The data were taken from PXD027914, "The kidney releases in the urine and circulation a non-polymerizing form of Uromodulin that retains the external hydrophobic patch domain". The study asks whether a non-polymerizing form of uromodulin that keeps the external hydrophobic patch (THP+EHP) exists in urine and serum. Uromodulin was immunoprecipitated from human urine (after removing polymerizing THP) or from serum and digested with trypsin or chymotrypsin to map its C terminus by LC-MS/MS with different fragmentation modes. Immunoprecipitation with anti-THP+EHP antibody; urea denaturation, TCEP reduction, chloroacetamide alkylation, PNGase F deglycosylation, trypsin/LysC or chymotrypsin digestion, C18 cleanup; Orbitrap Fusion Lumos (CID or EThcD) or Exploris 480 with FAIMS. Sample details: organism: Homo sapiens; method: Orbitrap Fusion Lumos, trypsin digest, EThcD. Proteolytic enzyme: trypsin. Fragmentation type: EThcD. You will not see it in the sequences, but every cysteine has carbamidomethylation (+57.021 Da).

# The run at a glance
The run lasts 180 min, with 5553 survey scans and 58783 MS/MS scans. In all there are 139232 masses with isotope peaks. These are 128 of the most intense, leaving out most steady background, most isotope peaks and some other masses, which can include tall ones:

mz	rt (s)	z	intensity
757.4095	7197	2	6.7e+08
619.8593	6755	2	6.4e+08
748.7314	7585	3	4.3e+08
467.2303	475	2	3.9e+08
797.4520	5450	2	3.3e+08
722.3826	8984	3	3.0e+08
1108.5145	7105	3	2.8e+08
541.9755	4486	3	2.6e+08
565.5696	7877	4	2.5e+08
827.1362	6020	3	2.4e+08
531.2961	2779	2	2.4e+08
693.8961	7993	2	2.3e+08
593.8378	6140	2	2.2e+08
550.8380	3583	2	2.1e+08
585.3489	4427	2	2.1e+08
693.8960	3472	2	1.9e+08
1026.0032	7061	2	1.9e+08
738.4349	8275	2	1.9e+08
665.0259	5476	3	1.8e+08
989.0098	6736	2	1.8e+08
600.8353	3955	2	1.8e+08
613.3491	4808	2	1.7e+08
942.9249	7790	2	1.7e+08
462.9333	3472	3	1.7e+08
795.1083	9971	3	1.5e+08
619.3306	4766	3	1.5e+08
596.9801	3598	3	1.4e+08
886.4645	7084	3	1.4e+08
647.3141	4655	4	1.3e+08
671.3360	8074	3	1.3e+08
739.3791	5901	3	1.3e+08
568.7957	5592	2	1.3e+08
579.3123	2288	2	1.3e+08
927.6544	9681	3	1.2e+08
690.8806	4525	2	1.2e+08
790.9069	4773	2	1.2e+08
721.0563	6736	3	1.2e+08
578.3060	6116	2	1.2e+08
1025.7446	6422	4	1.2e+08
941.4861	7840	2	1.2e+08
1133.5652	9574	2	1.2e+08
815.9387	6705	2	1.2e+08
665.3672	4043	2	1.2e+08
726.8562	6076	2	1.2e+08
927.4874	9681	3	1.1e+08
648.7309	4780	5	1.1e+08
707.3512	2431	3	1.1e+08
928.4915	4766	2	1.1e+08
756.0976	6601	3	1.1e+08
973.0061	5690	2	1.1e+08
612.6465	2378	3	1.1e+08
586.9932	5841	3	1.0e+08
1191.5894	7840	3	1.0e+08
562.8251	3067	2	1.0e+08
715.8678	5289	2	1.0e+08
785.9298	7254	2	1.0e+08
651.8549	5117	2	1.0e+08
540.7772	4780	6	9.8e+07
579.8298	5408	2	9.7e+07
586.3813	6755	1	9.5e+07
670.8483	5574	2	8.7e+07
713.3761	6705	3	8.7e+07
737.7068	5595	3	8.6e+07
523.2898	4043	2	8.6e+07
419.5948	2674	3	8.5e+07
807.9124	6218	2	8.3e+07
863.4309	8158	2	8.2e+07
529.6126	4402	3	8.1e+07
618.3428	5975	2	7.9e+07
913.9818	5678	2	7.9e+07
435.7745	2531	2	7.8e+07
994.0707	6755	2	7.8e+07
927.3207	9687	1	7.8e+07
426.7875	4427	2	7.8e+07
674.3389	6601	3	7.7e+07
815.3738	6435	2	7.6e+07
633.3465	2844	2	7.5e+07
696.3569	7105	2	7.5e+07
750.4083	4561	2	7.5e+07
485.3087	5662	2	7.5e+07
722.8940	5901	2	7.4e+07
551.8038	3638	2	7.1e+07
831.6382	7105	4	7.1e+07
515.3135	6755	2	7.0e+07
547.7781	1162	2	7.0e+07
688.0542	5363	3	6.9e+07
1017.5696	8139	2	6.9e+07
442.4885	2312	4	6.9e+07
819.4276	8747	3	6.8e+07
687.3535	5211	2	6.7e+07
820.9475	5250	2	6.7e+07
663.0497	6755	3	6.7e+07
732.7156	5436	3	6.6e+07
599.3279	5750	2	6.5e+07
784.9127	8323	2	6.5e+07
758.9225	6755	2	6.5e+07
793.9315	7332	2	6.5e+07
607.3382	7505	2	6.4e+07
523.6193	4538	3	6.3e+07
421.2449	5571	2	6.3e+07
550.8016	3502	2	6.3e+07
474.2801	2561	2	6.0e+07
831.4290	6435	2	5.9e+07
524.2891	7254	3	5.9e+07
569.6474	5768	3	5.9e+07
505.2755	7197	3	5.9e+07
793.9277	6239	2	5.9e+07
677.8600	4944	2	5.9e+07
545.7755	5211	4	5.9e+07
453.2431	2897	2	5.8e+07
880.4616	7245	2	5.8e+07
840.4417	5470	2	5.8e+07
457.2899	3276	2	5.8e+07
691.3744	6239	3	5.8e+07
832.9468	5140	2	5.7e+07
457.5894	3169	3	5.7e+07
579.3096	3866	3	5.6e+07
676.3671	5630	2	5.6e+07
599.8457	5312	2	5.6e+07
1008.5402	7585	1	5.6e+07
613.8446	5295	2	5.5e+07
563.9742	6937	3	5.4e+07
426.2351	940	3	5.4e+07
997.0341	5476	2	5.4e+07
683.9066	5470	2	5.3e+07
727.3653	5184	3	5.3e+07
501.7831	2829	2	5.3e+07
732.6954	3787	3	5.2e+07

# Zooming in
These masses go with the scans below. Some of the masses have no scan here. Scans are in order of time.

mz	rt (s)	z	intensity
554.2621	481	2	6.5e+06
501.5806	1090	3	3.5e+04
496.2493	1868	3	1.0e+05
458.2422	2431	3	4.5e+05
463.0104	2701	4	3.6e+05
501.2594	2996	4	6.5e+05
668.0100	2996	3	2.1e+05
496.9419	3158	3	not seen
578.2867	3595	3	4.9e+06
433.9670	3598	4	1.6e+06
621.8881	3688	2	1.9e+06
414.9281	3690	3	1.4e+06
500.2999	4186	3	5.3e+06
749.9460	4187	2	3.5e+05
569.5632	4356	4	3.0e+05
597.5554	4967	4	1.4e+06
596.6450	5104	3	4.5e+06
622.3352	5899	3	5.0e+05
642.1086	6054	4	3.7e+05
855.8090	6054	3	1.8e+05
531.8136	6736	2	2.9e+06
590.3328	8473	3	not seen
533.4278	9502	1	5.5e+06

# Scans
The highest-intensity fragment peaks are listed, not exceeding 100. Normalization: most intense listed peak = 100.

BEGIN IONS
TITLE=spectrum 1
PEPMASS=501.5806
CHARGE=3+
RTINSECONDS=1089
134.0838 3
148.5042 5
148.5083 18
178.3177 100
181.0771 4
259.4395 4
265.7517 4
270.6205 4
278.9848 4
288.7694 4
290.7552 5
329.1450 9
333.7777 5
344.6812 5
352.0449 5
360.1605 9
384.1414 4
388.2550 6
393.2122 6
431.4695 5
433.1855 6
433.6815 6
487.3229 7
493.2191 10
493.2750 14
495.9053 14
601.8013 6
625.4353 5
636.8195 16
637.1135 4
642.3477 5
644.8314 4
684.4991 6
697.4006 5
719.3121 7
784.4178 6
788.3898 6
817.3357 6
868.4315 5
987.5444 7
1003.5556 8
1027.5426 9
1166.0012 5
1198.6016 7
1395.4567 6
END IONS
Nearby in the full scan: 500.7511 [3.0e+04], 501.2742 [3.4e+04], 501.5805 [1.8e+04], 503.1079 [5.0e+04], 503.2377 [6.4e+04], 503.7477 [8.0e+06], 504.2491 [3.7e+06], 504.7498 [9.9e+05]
Fragment matches: 493.22 -> y4, 719.31 -> y6, 360.16 -> y6++, 817.34 -> z7, 784.42 -> b7, 388.26 -> c3, 487.32 -> c4, 1027.54 -> c9, 1198.60 -> c11, 495.91 -> p-NH3+++
Matches:
* KLEVAENPENGM[Oxidation]R (confidence 0.99)

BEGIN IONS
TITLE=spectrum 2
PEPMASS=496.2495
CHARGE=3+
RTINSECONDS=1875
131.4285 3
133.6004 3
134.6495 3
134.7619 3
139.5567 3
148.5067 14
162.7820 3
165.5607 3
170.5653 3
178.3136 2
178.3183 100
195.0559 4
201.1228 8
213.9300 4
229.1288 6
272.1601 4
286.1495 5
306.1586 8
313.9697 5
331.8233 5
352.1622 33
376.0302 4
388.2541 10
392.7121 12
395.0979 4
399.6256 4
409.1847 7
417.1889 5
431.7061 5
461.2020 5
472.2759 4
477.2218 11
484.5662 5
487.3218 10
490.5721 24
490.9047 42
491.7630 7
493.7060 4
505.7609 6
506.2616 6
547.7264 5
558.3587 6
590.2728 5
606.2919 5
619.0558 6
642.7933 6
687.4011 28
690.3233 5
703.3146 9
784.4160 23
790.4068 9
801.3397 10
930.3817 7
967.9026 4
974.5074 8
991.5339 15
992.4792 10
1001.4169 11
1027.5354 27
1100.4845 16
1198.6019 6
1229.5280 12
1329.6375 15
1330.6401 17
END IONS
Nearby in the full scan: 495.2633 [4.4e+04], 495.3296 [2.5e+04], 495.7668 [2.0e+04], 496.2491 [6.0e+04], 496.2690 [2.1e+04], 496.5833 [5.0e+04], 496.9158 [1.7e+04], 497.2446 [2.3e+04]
Relative to scan 1, this peptide measures about 15.99 Da lighter. Shared peaks include that scan's b7, c3, c4, c9 and c11. Shifted by that mass, divided by the ion's charge: that scan's y4 to 477.22, y6 to 703.31, y6++ to 352.16, z7 to 801.34.
Fragment matches: 306.16 -> y2, 477.22 -> y4, 703.31 -> y6, 352.16 -> y6++, 409.18 -> y7++, 461.20 -> z4, 801.34 -> z7, 930.38 -> z8, 1001.42 -> z9, 1100.48 -> z10, 1229.53 -> z11, 784.42 -> b7, 392.71 -> b7++, 505.76 -> b9++, 388.25 -> c3, 487.32 -> c4, 558.36 -> c5, 687.40 -> c6, 1027.54 -> c9, 1198.60 -> c11, 1329.64 -> c12, 490.57 -> p-NH3+++, 490.90 -> p-NH3+++ iso1, 506.26 -> b9++ iso1, 1330.64 -> c12 iso1
Matches:
* KLEVAENPENGMR (confidence 0.99)

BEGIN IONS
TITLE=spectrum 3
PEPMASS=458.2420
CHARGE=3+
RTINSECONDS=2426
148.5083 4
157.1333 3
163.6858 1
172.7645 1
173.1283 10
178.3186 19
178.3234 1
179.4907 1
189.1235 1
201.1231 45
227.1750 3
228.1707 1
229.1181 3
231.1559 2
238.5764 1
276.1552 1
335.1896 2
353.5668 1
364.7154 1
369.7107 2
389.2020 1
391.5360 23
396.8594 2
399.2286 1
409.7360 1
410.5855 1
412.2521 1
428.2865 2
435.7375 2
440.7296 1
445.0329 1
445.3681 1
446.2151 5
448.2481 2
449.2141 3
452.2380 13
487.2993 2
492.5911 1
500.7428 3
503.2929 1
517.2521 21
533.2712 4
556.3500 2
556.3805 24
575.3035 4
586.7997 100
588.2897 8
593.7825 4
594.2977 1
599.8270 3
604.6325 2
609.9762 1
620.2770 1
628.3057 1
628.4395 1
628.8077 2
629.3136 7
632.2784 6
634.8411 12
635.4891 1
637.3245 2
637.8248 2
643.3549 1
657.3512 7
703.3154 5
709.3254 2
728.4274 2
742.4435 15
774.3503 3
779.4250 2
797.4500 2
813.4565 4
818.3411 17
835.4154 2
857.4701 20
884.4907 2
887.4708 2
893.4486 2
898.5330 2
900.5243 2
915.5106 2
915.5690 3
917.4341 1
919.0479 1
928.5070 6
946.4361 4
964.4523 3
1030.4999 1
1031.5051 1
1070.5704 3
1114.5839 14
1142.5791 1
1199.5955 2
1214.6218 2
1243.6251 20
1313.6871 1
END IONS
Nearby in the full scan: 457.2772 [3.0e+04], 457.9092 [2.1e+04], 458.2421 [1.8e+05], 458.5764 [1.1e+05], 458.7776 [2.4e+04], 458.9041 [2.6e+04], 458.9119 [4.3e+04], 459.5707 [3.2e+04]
Fragment matches: 276.16 -> y2, 533.27 -> y4, 586.80 -> y10++, 391.54 -> y10+++, 637.32 -> y11++, 446.22 -> z3, 517.25 -> z4, 632.28 -> z5, 703.32 -> z6, 818.34 -> z7, 946.44 -> z8, 629.31 -> z11++, 201.12 -> b2, 428.29 -> c4, 556.38 -> c5, 742.44 -> c7, 857.47 -> c8, 928.51 -> c9, 1114.58 -> c10, 1243.63 -> c11, 628.81 -> y11-NH3++, 173.13 -> a2, 452.24 -> p-H2O+++, 637.82 -> y11++ iso1
Matches:
* VTPIKDADAWEK (confidence 0.99)

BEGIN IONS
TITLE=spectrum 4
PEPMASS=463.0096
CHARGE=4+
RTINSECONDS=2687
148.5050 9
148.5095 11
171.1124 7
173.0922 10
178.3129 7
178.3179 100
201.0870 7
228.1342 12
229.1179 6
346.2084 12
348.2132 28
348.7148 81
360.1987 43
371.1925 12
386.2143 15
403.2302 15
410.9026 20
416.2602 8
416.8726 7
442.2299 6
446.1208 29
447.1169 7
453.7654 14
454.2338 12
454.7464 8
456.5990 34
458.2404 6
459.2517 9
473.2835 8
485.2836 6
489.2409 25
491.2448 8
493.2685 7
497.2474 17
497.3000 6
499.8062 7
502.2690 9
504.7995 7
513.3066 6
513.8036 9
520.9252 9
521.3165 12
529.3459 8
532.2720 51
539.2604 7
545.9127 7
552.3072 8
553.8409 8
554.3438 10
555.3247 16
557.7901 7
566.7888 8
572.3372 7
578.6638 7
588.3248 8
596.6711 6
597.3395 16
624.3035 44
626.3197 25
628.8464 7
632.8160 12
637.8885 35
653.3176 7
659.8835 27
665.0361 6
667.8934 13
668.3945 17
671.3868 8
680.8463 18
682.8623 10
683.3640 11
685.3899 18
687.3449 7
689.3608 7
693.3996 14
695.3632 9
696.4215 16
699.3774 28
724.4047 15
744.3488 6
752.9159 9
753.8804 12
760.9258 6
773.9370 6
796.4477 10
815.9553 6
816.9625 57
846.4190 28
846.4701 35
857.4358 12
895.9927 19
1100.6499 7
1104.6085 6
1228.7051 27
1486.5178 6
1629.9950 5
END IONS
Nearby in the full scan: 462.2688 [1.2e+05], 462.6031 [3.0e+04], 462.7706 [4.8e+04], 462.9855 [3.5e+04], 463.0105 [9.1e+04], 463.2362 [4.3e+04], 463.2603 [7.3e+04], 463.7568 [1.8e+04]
Fragment matches: 667.89 -> y11++, 760.93 -> y13++, 497.30 -> z8++, 553.84 -> z9++, 659.88 -> z11++, 724.40 -> z12++, 752.92 -> z13++, 816.96 -> z14++, 201.09 -> b2, 346.21 -> c3, 403.23 -> c4, 532.27 -> c5, 744.35 -> c7, 857.44 -> c8, 493.27 -> c9++, 557.79 -> c10++, 626.32 -> c11++, 682.86 -> c12++, 846.47 -> c15++, 173.09 -> a2, 554.34 -> z9++ iso1, 668.39 -> y11++ iso1, 683.36 -> c12++ iso1
Matches:
* AEKGEDPIKEHLLLTR (confidence 0.99)

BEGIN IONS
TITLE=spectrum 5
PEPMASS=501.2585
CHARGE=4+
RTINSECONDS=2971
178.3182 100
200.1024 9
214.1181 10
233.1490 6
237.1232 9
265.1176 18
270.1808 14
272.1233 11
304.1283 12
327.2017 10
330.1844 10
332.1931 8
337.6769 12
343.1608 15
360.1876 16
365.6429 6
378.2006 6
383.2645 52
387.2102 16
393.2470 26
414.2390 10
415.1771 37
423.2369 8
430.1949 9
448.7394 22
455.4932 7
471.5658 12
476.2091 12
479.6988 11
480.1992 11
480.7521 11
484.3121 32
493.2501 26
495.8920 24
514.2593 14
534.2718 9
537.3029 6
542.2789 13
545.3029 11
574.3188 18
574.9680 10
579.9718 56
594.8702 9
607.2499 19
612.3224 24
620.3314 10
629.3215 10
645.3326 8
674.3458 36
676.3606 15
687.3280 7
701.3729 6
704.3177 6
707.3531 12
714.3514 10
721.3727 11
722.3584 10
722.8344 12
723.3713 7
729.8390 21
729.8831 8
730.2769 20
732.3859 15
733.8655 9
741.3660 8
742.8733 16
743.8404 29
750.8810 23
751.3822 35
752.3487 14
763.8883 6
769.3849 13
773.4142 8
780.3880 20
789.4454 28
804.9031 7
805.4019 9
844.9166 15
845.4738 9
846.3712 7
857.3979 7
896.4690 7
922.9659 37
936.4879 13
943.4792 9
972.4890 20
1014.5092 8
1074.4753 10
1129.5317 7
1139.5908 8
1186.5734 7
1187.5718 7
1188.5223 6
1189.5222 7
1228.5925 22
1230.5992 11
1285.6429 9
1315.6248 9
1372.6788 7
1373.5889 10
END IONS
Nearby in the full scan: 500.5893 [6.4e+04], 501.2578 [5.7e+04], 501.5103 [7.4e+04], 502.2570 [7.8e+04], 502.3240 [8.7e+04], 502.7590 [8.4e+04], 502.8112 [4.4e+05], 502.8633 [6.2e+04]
Fragment matches: 542.28 -> y8++, 620.33 -> y9++, 579.97 -> y14+++, 534.27 -> z8++, 612.32 -> z9++, 733.87 -> z11++, 769.38 -> z12++, 804.90 -> z13++, 265.12 -> b2, 378.20 -> b3, 537.30 -> c5, 780.39 -> c7, 936.49 -> c8, 1228.59 -> c10, 1315.62 -> c11, 844.92 -> c14++, 922.97 -> c15++, 360.19 -> b3-H2O, 237.12 -> a2, 272.12 -> int. AAE, 805.40 -> z13++ iso1
Matches:
* TYIAAENRYESIPYRR (confidence 0.99)
Likely interfering peptide: ADNGDAWVEVNGQK [z=3] - 332.19 -> y3, 545.30 -> y5, 674.35 -> y6, 730.28 -> b7, 773.41 -> y7

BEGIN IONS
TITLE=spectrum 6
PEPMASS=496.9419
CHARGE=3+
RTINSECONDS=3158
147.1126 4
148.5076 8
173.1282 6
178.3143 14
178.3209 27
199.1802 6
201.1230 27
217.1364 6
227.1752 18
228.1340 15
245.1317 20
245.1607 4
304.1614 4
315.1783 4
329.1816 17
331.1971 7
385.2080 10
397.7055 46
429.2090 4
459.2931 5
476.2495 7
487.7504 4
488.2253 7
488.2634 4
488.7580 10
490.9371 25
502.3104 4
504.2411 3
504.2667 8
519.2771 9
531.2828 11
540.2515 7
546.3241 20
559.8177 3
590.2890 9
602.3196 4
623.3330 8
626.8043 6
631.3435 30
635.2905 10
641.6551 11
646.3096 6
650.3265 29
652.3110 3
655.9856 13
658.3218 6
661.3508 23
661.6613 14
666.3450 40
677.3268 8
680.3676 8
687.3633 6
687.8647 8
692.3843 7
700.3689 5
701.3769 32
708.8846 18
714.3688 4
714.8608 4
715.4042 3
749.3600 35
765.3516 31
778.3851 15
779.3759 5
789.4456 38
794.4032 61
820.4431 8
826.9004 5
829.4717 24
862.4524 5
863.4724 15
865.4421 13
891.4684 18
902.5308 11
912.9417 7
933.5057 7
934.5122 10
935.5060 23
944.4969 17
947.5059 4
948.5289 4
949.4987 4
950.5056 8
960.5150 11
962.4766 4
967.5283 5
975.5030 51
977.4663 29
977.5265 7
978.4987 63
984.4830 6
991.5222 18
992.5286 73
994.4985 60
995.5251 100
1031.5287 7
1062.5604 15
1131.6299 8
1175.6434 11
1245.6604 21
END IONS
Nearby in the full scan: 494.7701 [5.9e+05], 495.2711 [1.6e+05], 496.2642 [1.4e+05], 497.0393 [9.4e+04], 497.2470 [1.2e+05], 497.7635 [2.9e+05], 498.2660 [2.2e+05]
Fragment matches: 147.11 -> y1, 331.20 -> y3, 960.52 -> y8, 631.34 -> y11++, 315.18 -> z3, 701.38 -> z6, 829.47 -> z7, 944.50 -> z8, 1031.53 -> z9, 687.36 -> z12++, 228.13 -> b2, 329.18 -> b3, 1245.66 -> b11, 623.33 -> b11++, 245.16 -> c2, 459.29 -> c4, 546.32 -> c5, 661.35 -> c6, 789.45 -> c7, 902.53 -> c8, 1062.56 -> c9, 1175.64 -> c10, 680.37 -> c12++, 700.37 -> y6-NH3, 490.94 -> p-H2O+++, 687.86 -> z12++ iso1
Matches:
* VQTISDKLCLSPK (confidence 0.99)
Likely interfering peptide: SLQFGDSLK [z=2] - 201.12 -> b2, 476.25 -> b4, 519.28 -> y5, 666.35 -> y6, 794.40 -> y7

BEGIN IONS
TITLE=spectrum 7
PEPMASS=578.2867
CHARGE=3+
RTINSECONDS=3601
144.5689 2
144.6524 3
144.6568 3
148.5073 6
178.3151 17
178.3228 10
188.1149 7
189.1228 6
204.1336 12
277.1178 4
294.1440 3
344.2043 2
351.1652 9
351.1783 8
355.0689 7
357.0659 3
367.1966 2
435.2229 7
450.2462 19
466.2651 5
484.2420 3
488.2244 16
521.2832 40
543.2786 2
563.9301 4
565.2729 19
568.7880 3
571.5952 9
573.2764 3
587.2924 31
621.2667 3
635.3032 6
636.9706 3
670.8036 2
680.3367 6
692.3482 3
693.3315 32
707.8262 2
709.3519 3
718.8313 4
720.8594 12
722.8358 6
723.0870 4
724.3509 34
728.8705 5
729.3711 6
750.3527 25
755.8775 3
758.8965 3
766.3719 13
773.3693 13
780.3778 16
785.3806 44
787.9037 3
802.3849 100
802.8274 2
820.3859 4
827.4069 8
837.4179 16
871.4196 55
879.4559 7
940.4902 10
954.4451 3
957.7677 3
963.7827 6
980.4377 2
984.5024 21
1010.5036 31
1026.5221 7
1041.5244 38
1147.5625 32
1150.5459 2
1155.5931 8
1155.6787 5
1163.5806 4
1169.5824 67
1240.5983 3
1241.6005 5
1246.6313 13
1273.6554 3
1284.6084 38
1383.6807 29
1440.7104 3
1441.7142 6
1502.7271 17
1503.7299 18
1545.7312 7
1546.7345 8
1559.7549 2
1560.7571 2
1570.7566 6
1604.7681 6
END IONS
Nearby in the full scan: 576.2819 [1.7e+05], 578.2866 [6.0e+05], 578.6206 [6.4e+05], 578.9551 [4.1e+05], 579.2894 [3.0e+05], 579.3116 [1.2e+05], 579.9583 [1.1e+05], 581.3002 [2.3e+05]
Fragment matches: 204.13 -> y2, 367.20 -> y3, 466.27 -> y4, 709.35 -> y6, 766.37 -> y7, 879.46 -> y8, 1026.52 -> y9, 1163.58 -> y10, 728.87 -> y13++, 188.11 -> z2, 351.18 -> z3, 450.25 -> z4, 565.27 -> z5, 693.33 -> z6, 750.35 -> z7, 1010.50 -> z9, 1147.56 -> z10, 1246.63 -> z11, 1440.71 -> z13, 720.86 -> z13++, 785.38 -> z14++, 277.12 -> b2, 484.24 -> b8++, 294.14 -> c2, 351.17 -> c3, 488.22 -> c4, 587.29 -> c5, 724.35 -> c6, 871.42 -> c7, 984.50 -> c8, 1041.52 -> c9, 1169.58 -> c10, 1284.61 -> c11, 1383.68 -> c12, 692.35 -> c12++, 1546.73 -> c13, 802.38 -> c14++, 189.12 -> z2+H, 1441.71 -> z13+H, 1570.76 -> z14+H, 1545.73 -> c13-H, 729.37 -> y13++ iso1
Matches:
* FEGHVHFLGQDVYGK (confidence 0.99)

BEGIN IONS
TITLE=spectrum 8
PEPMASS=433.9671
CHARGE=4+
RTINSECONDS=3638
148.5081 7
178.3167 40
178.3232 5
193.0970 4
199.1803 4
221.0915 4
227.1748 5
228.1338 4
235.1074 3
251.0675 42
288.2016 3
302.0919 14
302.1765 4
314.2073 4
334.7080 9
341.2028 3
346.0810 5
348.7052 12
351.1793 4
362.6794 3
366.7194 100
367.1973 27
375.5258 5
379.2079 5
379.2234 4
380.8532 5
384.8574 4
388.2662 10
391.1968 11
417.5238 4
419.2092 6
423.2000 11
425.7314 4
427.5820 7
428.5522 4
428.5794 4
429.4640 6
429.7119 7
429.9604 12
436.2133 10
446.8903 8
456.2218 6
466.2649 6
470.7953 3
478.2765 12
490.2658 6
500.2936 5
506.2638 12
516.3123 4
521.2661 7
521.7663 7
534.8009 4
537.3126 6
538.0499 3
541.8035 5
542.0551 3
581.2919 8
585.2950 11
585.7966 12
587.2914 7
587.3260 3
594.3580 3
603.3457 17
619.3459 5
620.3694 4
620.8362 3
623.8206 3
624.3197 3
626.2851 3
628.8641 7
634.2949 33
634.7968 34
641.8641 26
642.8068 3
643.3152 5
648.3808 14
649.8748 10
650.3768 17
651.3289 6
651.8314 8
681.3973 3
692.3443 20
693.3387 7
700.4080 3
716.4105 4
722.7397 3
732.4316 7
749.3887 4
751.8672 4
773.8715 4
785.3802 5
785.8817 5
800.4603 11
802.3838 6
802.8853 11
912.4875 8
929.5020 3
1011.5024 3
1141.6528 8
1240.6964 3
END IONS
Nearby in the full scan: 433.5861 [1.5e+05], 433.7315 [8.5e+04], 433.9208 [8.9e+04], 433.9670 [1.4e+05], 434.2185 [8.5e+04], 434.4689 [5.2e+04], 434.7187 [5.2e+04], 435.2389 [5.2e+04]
Same neutral mass as scan 7, at another charge. Shared peaks include scan 7's c5, c12++, c14++, y3, y4, z3 and z14++.
Fragment matches: 367.20 -> y3, 466.26 -> y4, 581.29 -> y5, 351.18 -> z3, 623.82 -> z11++, 785.38 -> z14++, 384.86 -> b10+++, 634.29 -> b11++, 423.20 -> b11+++, 456.22 -> b12+++, 587.29 -> c5, 362.68 -> c6++, 436.21 -> c7++, 521.27 -> c9++, 585.30 -> c10++, 642.81 -> c11++, 692.34 -> c12++, 773.87 -> c13++, 802.38 -> c14++, 429.46 -> p-H2O++++, 429.71 -> p-NH3++++, 429.96 -> p-NH3++++ iso1, 521.77 -> c9++ iso1, 585.80 -> c10++ iso1, 624.32 -> z11++ iso1, 634.80 -> b11++ iso1, 785.88 -> z14++ iso1
Matches:
* FEGHVHFLGQDVYGK (confidence 0.99)

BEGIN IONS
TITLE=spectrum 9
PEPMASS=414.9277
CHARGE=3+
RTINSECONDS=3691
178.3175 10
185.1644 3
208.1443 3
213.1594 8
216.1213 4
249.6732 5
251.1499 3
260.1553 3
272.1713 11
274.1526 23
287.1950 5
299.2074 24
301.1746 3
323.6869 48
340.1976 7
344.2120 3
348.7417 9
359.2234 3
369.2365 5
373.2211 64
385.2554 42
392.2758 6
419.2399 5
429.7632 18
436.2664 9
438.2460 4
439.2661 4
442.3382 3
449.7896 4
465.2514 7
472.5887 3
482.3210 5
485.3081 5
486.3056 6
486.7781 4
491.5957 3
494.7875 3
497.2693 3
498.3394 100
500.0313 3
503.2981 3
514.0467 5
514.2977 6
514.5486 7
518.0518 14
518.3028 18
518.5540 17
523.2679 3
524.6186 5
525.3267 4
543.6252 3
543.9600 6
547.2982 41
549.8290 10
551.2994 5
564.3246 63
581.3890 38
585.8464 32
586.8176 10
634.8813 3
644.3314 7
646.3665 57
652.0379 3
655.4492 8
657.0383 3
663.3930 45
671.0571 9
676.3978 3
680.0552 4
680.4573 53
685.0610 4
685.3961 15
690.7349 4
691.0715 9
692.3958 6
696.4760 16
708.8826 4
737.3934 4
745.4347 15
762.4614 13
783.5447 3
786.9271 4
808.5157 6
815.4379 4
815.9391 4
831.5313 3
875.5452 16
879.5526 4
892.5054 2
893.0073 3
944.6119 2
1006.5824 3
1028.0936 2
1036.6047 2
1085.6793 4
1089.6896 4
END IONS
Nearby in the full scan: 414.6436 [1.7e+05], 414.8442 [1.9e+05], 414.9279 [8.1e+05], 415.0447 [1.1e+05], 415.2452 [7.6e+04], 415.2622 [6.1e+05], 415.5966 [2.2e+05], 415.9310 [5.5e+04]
Fragment matches: 272.17 -> y2, 385.26 -> y3, 498.34 -> y4, 249.67 -> y4++, 299.21 -> y5++, 696.48 -> y6, 348.74 -> y6++, 369.24 -> z3, 482.32 -> z4, 581.39 -> z5, 680.46 -> z6, 808.52 -> z7, 879.55 -> z8, 1089.69 -> z10, 251.15 -> b2, 419.24 -> b4, 547.30 -> b5, 274.15 -> b5++, 646.37 -> b6, 323.69 -> b6++, 745.43 -> b7, 373.22 -> b7++, 429.76 -> b8++, 486.31 -> b9++, 436.27 -> c4, 564.32 -> c5, 663.39 -> c6, 762.46 -> c7, 875.55 -> c8, 1085.68 -> c10, 185.16 -> int. VL-CO, 213.16 -> int. VL
Matches:
* HIPAQVVLIPR (confidence 0.99)

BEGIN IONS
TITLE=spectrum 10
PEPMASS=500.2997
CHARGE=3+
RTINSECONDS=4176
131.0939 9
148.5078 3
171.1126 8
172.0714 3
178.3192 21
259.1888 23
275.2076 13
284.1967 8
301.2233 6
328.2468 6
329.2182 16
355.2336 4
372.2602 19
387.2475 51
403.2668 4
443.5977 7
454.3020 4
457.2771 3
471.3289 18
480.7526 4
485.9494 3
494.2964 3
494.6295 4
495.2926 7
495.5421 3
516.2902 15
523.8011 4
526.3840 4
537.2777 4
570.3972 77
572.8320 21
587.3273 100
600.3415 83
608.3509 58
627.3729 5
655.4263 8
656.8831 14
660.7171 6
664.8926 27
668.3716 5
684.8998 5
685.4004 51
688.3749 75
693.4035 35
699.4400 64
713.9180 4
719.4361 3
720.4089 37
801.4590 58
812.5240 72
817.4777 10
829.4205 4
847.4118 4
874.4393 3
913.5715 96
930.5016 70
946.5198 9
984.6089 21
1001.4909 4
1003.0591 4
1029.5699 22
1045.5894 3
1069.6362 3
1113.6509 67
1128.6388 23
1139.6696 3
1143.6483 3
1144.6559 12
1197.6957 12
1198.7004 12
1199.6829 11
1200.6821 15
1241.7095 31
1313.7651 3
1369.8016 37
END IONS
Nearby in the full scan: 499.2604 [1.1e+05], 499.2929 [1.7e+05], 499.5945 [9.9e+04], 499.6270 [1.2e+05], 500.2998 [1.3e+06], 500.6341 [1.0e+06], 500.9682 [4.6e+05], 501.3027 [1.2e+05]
Fragment matches: 275.21 -> y2, 403.27 -> y3, 817.48 -> y7, 946.52 -> y8, 1045.59 -> y9, 1144.66 -> y10, 572.83 -> y10++, 608.35 -> y11++, 664.89 -> y12++, 443.60 -> y12+++, 693.40 -> y13++, 131.09 -> z1, 259.19 -> z2, 387.25 -> z3, 516.29 -> z4, 587.33 -> z5, 688.37 -> z6, 801.46 -> z7, 930.50 -> z8, 1029.57 -> z9, 1128.64 -> z10, 1199.68 -> z11, 600.34 -> z11++, 656.88 -> z12++, 171.11 -> b2, 284.20 -> b3, 355.23 -> b4, 454.30 -> b5, 301.22 -> c3, 372.26 -> c4, 471.33 -> c5, 570.40 -> c6, 699.44 -> c7, 812.52 -> c8, 913.57 -> c9, 984.61 -> c10, 1113.65 -> c11, 1241.71 -> c12, 1369.80 -> c13, 685.40 -> c13++, 1200.68 -> z11+H, 1313.77 -> z12+H, 494.30 -> p-H2O+++, 494.63 -> p-H2O+++ iso1
Matches:
* LGIAVVELTAEQKK (confidence 0.99)

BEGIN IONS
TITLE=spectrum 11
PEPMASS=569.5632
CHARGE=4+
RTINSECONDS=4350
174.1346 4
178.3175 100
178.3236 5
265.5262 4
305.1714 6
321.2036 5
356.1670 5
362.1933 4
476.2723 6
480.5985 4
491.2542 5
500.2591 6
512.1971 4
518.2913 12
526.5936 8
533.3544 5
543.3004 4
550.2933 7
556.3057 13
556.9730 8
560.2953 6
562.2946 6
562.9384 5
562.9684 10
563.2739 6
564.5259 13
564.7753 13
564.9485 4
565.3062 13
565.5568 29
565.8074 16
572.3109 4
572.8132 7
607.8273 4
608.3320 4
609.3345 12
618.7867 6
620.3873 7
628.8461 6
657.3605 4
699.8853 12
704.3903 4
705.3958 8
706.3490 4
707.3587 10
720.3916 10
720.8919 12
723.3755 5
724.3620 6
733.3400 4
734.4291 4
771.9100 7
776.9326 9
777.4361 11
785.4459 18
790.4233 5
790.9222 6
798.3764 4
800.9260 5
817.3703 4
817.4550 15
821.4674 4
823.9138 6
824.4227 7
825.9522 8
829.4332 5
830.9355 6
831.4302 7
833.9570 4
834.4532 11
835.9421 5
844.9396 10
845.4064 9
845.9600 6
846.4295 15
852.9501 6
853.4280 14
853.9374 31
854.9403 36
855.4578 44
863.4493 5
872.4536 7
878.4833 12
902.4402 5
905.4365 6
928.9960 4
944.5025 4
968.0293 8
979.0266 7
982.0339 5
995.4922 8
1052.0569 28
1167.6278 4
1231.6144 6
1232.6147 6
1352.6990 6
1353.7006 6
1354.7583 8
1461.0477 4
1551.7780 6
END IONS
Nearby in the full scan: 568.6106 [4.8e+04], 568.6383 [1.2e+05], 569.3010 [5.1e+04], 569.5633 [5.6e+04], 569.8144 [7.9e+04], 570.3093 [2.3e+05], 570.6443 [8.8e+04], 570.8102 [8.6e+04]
Fragment matches: 609.33 -> y6, 305.17 -> y6++, 723.38 -> y7, 362.19 -> y7++, 707.36 -> z7, 699.89 -> z13++, 771.91 -> z15++, 872.45 -> z17++, 929.00 -> z18++, 1052.06 -> z20++, 556.31 -> b10++, 720.39 -> b13++, 480.60 -> b13+++, 776.93 -> b14++, 518.29 -> b14+++, 833.96 -> b15++, 174.13 -> c1, 321.20 -> c2, 533.35 -> c4, 620.39 -> c5, 734.43 -> c6, 821.47 -> c7, 878.48 -> c8, 628.85 -> c11++, 785.45 -> c14++, 968.03 -> c18++, 706.35 -> y7-NH3, 565.31 -> p-NH3++++, 565.56 -> p-NH3++++ iso1, 565.81 -> p-NH3++++ iso2, 720.89 -> b13++ iso1, 777.44 -> b14++ iso1
Matches:
* RFVLSNSGHIQSILNPPGNPK (confidence 0.99)

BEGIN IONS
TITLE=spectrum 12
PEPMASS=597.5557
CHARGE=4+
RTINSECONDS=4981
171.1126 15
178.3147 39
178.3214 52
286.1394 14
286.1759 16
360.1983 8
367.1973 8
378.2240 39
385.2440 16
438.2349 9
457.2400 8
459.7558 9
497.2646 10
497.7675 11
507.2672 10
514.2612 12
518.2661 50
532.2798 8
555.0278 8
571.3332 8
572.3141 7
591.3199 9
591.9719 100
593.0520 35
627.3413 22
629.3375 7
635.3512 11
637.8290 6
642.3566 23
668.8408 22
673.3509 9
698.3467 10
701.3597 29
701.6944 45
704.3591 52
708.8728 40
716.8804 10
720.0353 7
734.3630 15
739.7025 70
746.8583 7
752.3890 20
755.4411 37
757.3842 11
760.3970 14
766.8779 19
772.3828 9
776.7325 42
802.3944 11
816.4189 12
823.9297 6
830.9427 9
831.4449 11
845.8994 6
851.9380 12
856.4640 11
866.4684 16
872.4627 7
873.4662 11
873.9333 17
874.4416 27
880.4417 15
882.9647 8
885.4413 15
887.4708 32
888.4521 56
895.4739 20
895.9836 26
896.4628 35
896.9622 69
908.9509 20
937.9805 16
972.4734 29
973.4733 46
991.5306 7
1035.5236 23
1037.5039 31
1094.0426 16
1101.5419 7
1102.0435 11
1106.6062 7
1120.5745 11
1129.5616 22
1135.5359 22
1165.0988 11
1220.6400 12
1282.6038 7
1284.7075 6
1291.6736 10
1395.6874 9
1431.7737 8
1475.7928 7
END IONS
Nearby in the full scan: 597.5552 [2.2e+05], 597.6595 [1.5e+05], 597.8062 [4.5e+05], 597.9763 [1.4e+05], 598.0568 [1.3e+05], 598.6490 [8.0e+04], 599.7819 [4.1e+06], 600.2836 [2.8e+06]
Fragment matches: 635.35 -> y12++, 716.88 -> y13++, 760.40 -> y14++, 507.27 -> y14+++, 701.36 -> y19+++, 739.70 -> y20+++, 555.03 -> y20++++, 572.31 -> z5, 629.34 -> z6, 856.46 -> z9, 497.26 -> z10++, 1106.61 -> z11, 627.34 -> z12++, 708.87 -> z13++, 752.39 -> z14++, 816.42 -> z15++, 873.93 -> z16++, 937.98 -> z17++, 734.36 -> z20+++, 171.11 -> b2, 286.14 -> b3, 514.26 -> c5, 642.36 -> c6, 757.38 -> c7, 885.44 -> c8, 972.47 -> c9, 1135.54 -> c10, 1282.60 -> c11, 1395.69 -> c12, 698.35 -> c12++, 766.88 -> c13++, 802.39 -> c14++, 851.94 -> c15++, 880.44 -> c16++, 908.95 -> c17++, 973.47 -> c18++, 1037.50 -> c19++, 1094.04 -> c20++, 1129.56 -> c21++, 991.53 -> y10-H2O, 593.05 -> p-H2O++++, 497.77 -> z10++ iso1, 701.69 -> y19+++ iso1, 874.44 -> z16++ iso1
Matches:
* GLDPNKDQSYFLHAVGGEQIAK (confidence 0.99)

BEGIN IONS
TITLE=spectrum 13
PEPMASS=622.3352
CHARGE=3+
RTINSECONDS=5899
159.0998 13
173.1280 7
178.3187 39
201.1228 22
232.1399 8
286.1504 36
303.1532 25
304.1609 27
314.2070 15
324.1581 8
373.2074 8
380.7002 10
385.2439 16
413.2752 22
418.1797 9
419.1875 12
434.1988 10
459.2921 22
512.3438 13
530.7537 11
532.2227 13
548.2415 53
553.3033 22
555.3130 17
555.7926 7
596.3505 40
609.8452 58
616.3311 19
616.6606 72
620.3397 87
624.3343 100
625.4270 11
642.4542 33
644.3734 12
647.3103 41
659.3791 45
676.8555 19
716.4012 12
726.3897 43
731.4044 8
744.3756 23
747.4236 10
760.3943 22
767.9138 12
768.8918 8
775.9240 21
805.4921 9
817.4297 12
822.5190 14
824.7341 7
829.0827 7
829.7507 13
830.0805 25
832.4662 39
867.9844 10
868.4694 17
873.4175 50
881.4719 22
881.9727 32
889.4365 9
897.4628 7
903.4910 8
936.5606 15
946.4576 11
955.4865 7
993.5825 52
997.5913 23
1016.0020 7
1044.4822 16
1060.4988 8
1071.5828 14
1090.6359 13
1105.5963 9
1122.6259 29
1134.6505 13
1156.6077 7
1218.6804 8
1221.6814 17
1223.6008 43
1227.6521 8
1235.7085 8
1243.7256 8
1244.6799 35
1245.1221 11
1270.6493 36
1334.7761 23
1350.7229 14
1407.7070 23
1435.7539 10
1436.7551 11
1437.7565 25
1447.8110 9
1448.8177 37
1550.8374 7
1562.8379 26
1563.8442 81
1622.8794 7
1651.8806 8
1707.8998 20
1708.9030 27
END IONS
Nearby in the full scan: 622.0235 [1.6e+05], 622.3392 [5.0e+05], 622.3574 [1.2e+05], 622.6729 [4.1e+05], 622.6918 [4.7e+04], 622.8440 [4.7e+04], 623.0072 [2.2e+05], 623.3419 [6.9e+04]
Fragment matches: 232.14 -> y2, 434.20 -> y4, 548.24 -> y5, 647.31 -> y6, 324.16 -> y6++, 760.39 -> y7, 380.70 -> y7++, 889.44 -> y8, 946.46 -> y9, 1060.50 -> y10, 530.75 -> y10++, 159.10 -> z1, 303.15 -> z3, 418.18 -> z4, 532.22 -> z5, 744.38 -> z7, 873.42 -> z8, 1044.48 -> z10, 1270.65 -> z12, 1407.71 -> z13, 881.47 -> z16++, 201.12 -> b2, 314.21 -> b3, 805.49 -> b7, 1105.60 -> b10, 553.30 -> b10++, 1218.68 -> b11, 609.85 -> b11++, 659.38 -> b12++, 716.40 -> b13++, 817.43 -> b15++, 459.29 -> c4, 596.35 -> c5, 822.52 -> c7, 936.56 -> c8, 993.58 -> c9, 1122.63 -> c10, 1235.71 -> c11, 1334.78 -> c12, 1448.82 -> c13, 1563.84 -> c14, 1707.90 -> c16, 304.16 -> z3+H, 419.19 -> z4+H, 1447.81 -> c13-H, 1562.84 -> c14-H, 173.13 -> a2, 616.33 -> p-H2O+++, 616.66 -> p-NH3+++, 881.97 -> z16++ iso1, 1708.90 -> c16 iso1
Matches:
* SLIQHLINGELVNDSGR (confidence 0.99)

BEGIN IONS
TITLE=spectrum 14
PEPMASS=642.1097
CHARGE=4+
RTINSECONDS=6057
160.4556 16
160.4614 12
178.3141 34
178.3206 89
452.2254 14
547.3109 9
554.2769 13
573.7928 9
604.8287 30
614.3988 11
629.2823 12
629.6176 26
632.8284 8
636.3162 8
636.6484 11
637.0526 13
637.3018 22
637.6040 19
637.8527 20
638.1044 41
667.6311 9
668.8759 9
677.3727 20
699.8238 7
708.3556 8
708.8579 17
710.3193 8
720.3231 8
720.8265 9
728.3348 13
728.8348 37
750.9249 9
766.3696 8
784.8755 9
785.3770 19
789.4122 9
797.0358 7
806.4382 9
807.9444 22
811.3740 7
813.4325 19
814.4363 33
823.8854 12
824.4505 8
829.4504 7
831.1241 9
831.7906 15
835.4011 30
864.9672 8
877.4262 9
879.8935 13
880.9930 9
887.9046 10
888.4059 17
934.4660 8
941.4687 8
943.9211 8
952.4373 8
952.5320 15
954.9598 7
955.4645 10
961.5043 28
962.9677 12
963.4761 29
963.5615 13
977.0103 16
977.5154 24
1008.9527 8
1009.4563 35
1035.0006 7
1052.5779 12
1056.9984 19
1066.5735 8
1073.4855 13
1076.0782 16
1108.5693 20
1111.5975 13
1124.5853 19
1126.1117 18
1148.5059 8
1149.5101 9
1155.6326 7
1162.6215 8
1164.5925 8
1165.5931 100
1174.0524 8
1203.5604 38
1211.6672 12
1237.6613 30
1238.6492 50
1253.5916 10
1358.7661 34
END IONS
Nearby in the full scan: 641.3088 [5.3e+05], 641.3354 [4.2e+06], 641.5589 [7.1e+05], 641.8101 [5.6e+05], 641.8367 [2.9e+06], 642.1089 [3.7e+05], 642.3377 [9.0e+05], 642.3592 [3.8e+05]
Fragment matches: 1162.62 -> y22++, 614.40 -> z6, 952.53 -> z9, 1066.57 -> z10, 604.83 -> z12++, 668.88 -> z13++, 824.45 -> z16++, 880.99 -> z17++, 1052.58 -> z20++, 1126.11 -> z21++, 789.41 -> b7, 806.44 -> c7, 1358.77 -> c12, 750.92 -> c14++, 807.94 -> c15++, 864.97 -> c16++, 977.01 -> c18++, 1076.08 -> c20++, 1111.60 -> c21++, 637.60 -> p-H2O++++, 637.85 -> p-NH3++++, 638.10 -> p-NH3++++ iso1, 977.52 -> c18++ iso1
Matches:
* QLGFTIELVPDKAANNSHVVATLK (confidence 0.99)

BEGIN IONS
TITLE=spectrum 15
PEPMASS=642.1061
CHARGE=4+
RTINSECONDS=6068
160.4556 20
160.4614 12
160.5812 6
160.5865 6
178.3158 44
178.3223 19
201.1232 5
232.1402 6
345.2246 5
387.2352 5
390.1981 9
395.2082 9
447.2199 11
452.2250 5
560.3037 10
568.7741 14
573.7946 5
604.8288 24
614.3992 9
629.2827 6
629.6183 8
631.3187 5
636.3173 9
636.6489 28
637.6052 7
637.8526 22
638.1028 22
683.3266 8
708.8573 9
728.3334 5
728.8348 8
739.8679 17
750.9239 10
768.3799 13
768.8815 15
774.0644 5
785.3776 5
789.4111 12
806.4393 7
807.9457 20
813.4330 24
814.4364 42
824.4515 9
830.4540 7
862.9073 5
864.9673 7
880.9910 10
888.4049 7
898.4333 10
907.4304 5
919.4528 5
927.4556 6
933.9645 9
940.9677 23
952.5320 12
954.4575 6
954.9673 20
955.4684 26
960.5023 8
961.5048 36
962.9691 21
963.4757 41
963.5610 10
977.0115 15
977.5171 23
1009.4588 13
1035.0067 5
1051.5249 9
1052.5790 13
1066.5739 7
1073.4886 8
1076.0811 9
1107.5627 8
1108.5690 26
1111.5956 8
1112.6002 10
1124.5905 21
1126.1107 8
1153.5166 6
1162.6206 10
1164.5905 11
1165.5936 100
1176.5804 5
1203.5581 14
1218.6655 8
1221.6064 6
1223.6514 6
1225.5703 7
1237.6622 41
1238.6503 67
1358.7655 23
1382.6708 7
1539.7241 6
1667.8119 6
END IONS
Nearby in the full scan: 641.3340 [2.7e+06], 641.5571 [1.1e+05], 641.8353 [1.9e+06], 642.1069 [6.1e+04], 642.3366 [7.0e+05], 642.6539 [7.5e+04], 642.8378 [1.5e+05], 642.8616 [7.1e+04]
The same precursor as scan 14 and at about the same time. Shared peaks include that scan's z6, z9, z10, z12++, z16++, z17++, z20++ and z21++.
Fragment matches: 345.22 -> z3, 614.40 -> z6, 952.53 -> z9, 1066.57 -> z10, 604.83 -> z12++, 824.45 -> z16++, 880.99 -> z17++, 1052.58 -> z20++, 1126.11 -> z21++, 789.41 -> b7, 806.44 -> c7, 1358.77 -> c12, 750.92 -> c14++, 807.95 -> c15++, 864.97 -> c16++, 977.01 -> c18++, 1076.08 -> c20++, 1111.60 -> c21++, 1218.67 -> c23++, 637.61 -> p-H2O++++, 637.85 -> p-NH3++++, 638.10 -> p-NH3++++ iso1, 977.52 -> c18++ iso1
Matches:
* QLGFTIELVPDKAANNSHVVATLK (confidence 0.99)

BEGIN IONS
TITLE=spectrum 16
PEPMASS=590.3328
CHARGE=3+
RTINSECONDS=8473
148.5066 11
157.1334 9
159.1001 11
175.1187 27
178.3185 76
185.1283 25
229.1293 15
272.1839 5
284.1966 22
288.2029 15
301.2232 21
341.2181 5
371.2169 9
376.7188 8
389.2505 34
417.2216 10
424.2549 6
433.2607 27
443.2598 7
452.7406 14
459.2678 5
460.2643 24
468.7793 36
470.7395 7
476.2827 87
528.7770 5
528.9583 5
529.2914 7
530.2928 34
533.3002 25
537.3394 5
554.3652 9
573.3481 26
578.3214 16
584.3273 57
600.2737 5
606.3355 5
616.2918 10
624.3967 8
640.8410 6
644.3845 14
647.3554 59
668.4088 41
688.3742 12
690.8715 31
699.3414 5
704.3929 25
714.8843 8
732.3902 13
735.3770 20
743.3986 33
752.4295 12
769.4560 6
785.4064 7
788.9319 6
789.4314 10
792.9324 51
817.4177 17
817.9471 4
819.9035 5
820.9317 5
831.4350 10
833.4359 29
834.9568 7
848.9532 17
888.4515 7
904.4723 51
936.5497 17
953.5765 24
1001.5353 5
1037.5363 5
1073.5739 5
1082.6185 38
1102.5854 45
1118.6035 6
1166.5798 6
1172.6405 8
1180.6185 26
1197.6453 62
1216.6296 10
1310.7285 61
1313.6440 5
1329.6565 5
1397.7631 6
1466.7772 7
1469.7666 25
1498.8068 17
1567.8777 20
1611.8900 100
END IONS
Fragment matches: 175.12 -> y1, 288.20 -> y2, 389.25 -> y3, 476.28 -> y4, 704.39 -> y6, 833.44 -> y7, 417.22 -> y7++, 904.47 -> y8, 452.74 -> y8++, 1118.60 -> y10, 714.88 -> y13++, 743.40 -> y14++, 792.93 -> y15++, 528.96 -> y15+++, 159.10 -> z1, 272.18 -> z2, 460.26 -> z4, 573.35 -> z5, 688.37 -> z6, 817.42 -> z7, 888.45 -> z8, 1001.54 -> z9, 1102.59 -> z10, 1216.63 -> z11, 1469.77 -> z14, 185.13 -> b2, 284.20 -> b3, 341.22 -> b4, 537.34 -> b6, 752.43 -> b8, 936.55 -> b10, 1180.62 -> b12, 301.22 -> c3, 554.37 -> c6, 668.41 -> c7, 769.46 -> c8, 953.58 -> c10, 1082.62 -> c11, 1197.65 -> c12, 1310.73 -> c13, 1397.76 -> c14, 1498.81 -> c15, 1611.89 -> c16, 157.13 -> a2, 584.33 -> p-H2O+++, 529.29 -> y15+++ iso1
Matches:
* ALVGPVNTLAEDLSTLR (confidence 0.99)

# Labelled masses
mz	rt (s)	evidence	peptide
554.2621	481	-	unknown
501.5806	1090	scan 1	KLEVAENPENGM[Oxidation]R
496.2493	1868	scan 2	KLEVAENPENGMR
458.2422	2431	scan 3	VTPIKDADAWEK
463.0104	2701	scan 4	AEKGEDPIKEHLLLTR
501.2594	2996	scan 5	TYIAAENRYESIPYRR
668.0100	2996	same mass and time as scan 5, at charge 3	TYIAAENRYESIPYRR
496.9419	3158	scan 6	VQTISDKLCLSPK
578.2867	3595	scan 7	FEGHVHFLGQDVYGK
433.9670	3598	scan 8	FEGHVHFLGQDVYGK
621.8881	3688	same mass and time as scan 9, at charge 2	HIPAQVVLIPR
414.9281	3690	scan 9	HIPAQVVLIPR
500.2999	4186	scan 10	LGIAVVELTAEQKK
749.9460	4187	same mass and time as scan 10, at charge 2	LGIAVVELTAEQKK
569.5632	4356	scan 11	RFVLSNSGHIQSILNPPGNPK
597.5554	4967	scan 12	GLDPNKDQSYFLHAVGGEQIAK
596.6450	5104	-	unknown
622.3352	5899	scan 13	SLIQHLINGELVNDSGR
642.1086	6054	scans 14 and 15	QLGFTIELVPDKAANNSHVVATLK
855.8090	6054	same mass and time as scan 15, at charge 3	QLGFTIELVPDKAANNSHVVATLK
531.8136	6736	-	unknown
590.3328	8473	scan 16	ALVGPVNTLAEDLSTLR
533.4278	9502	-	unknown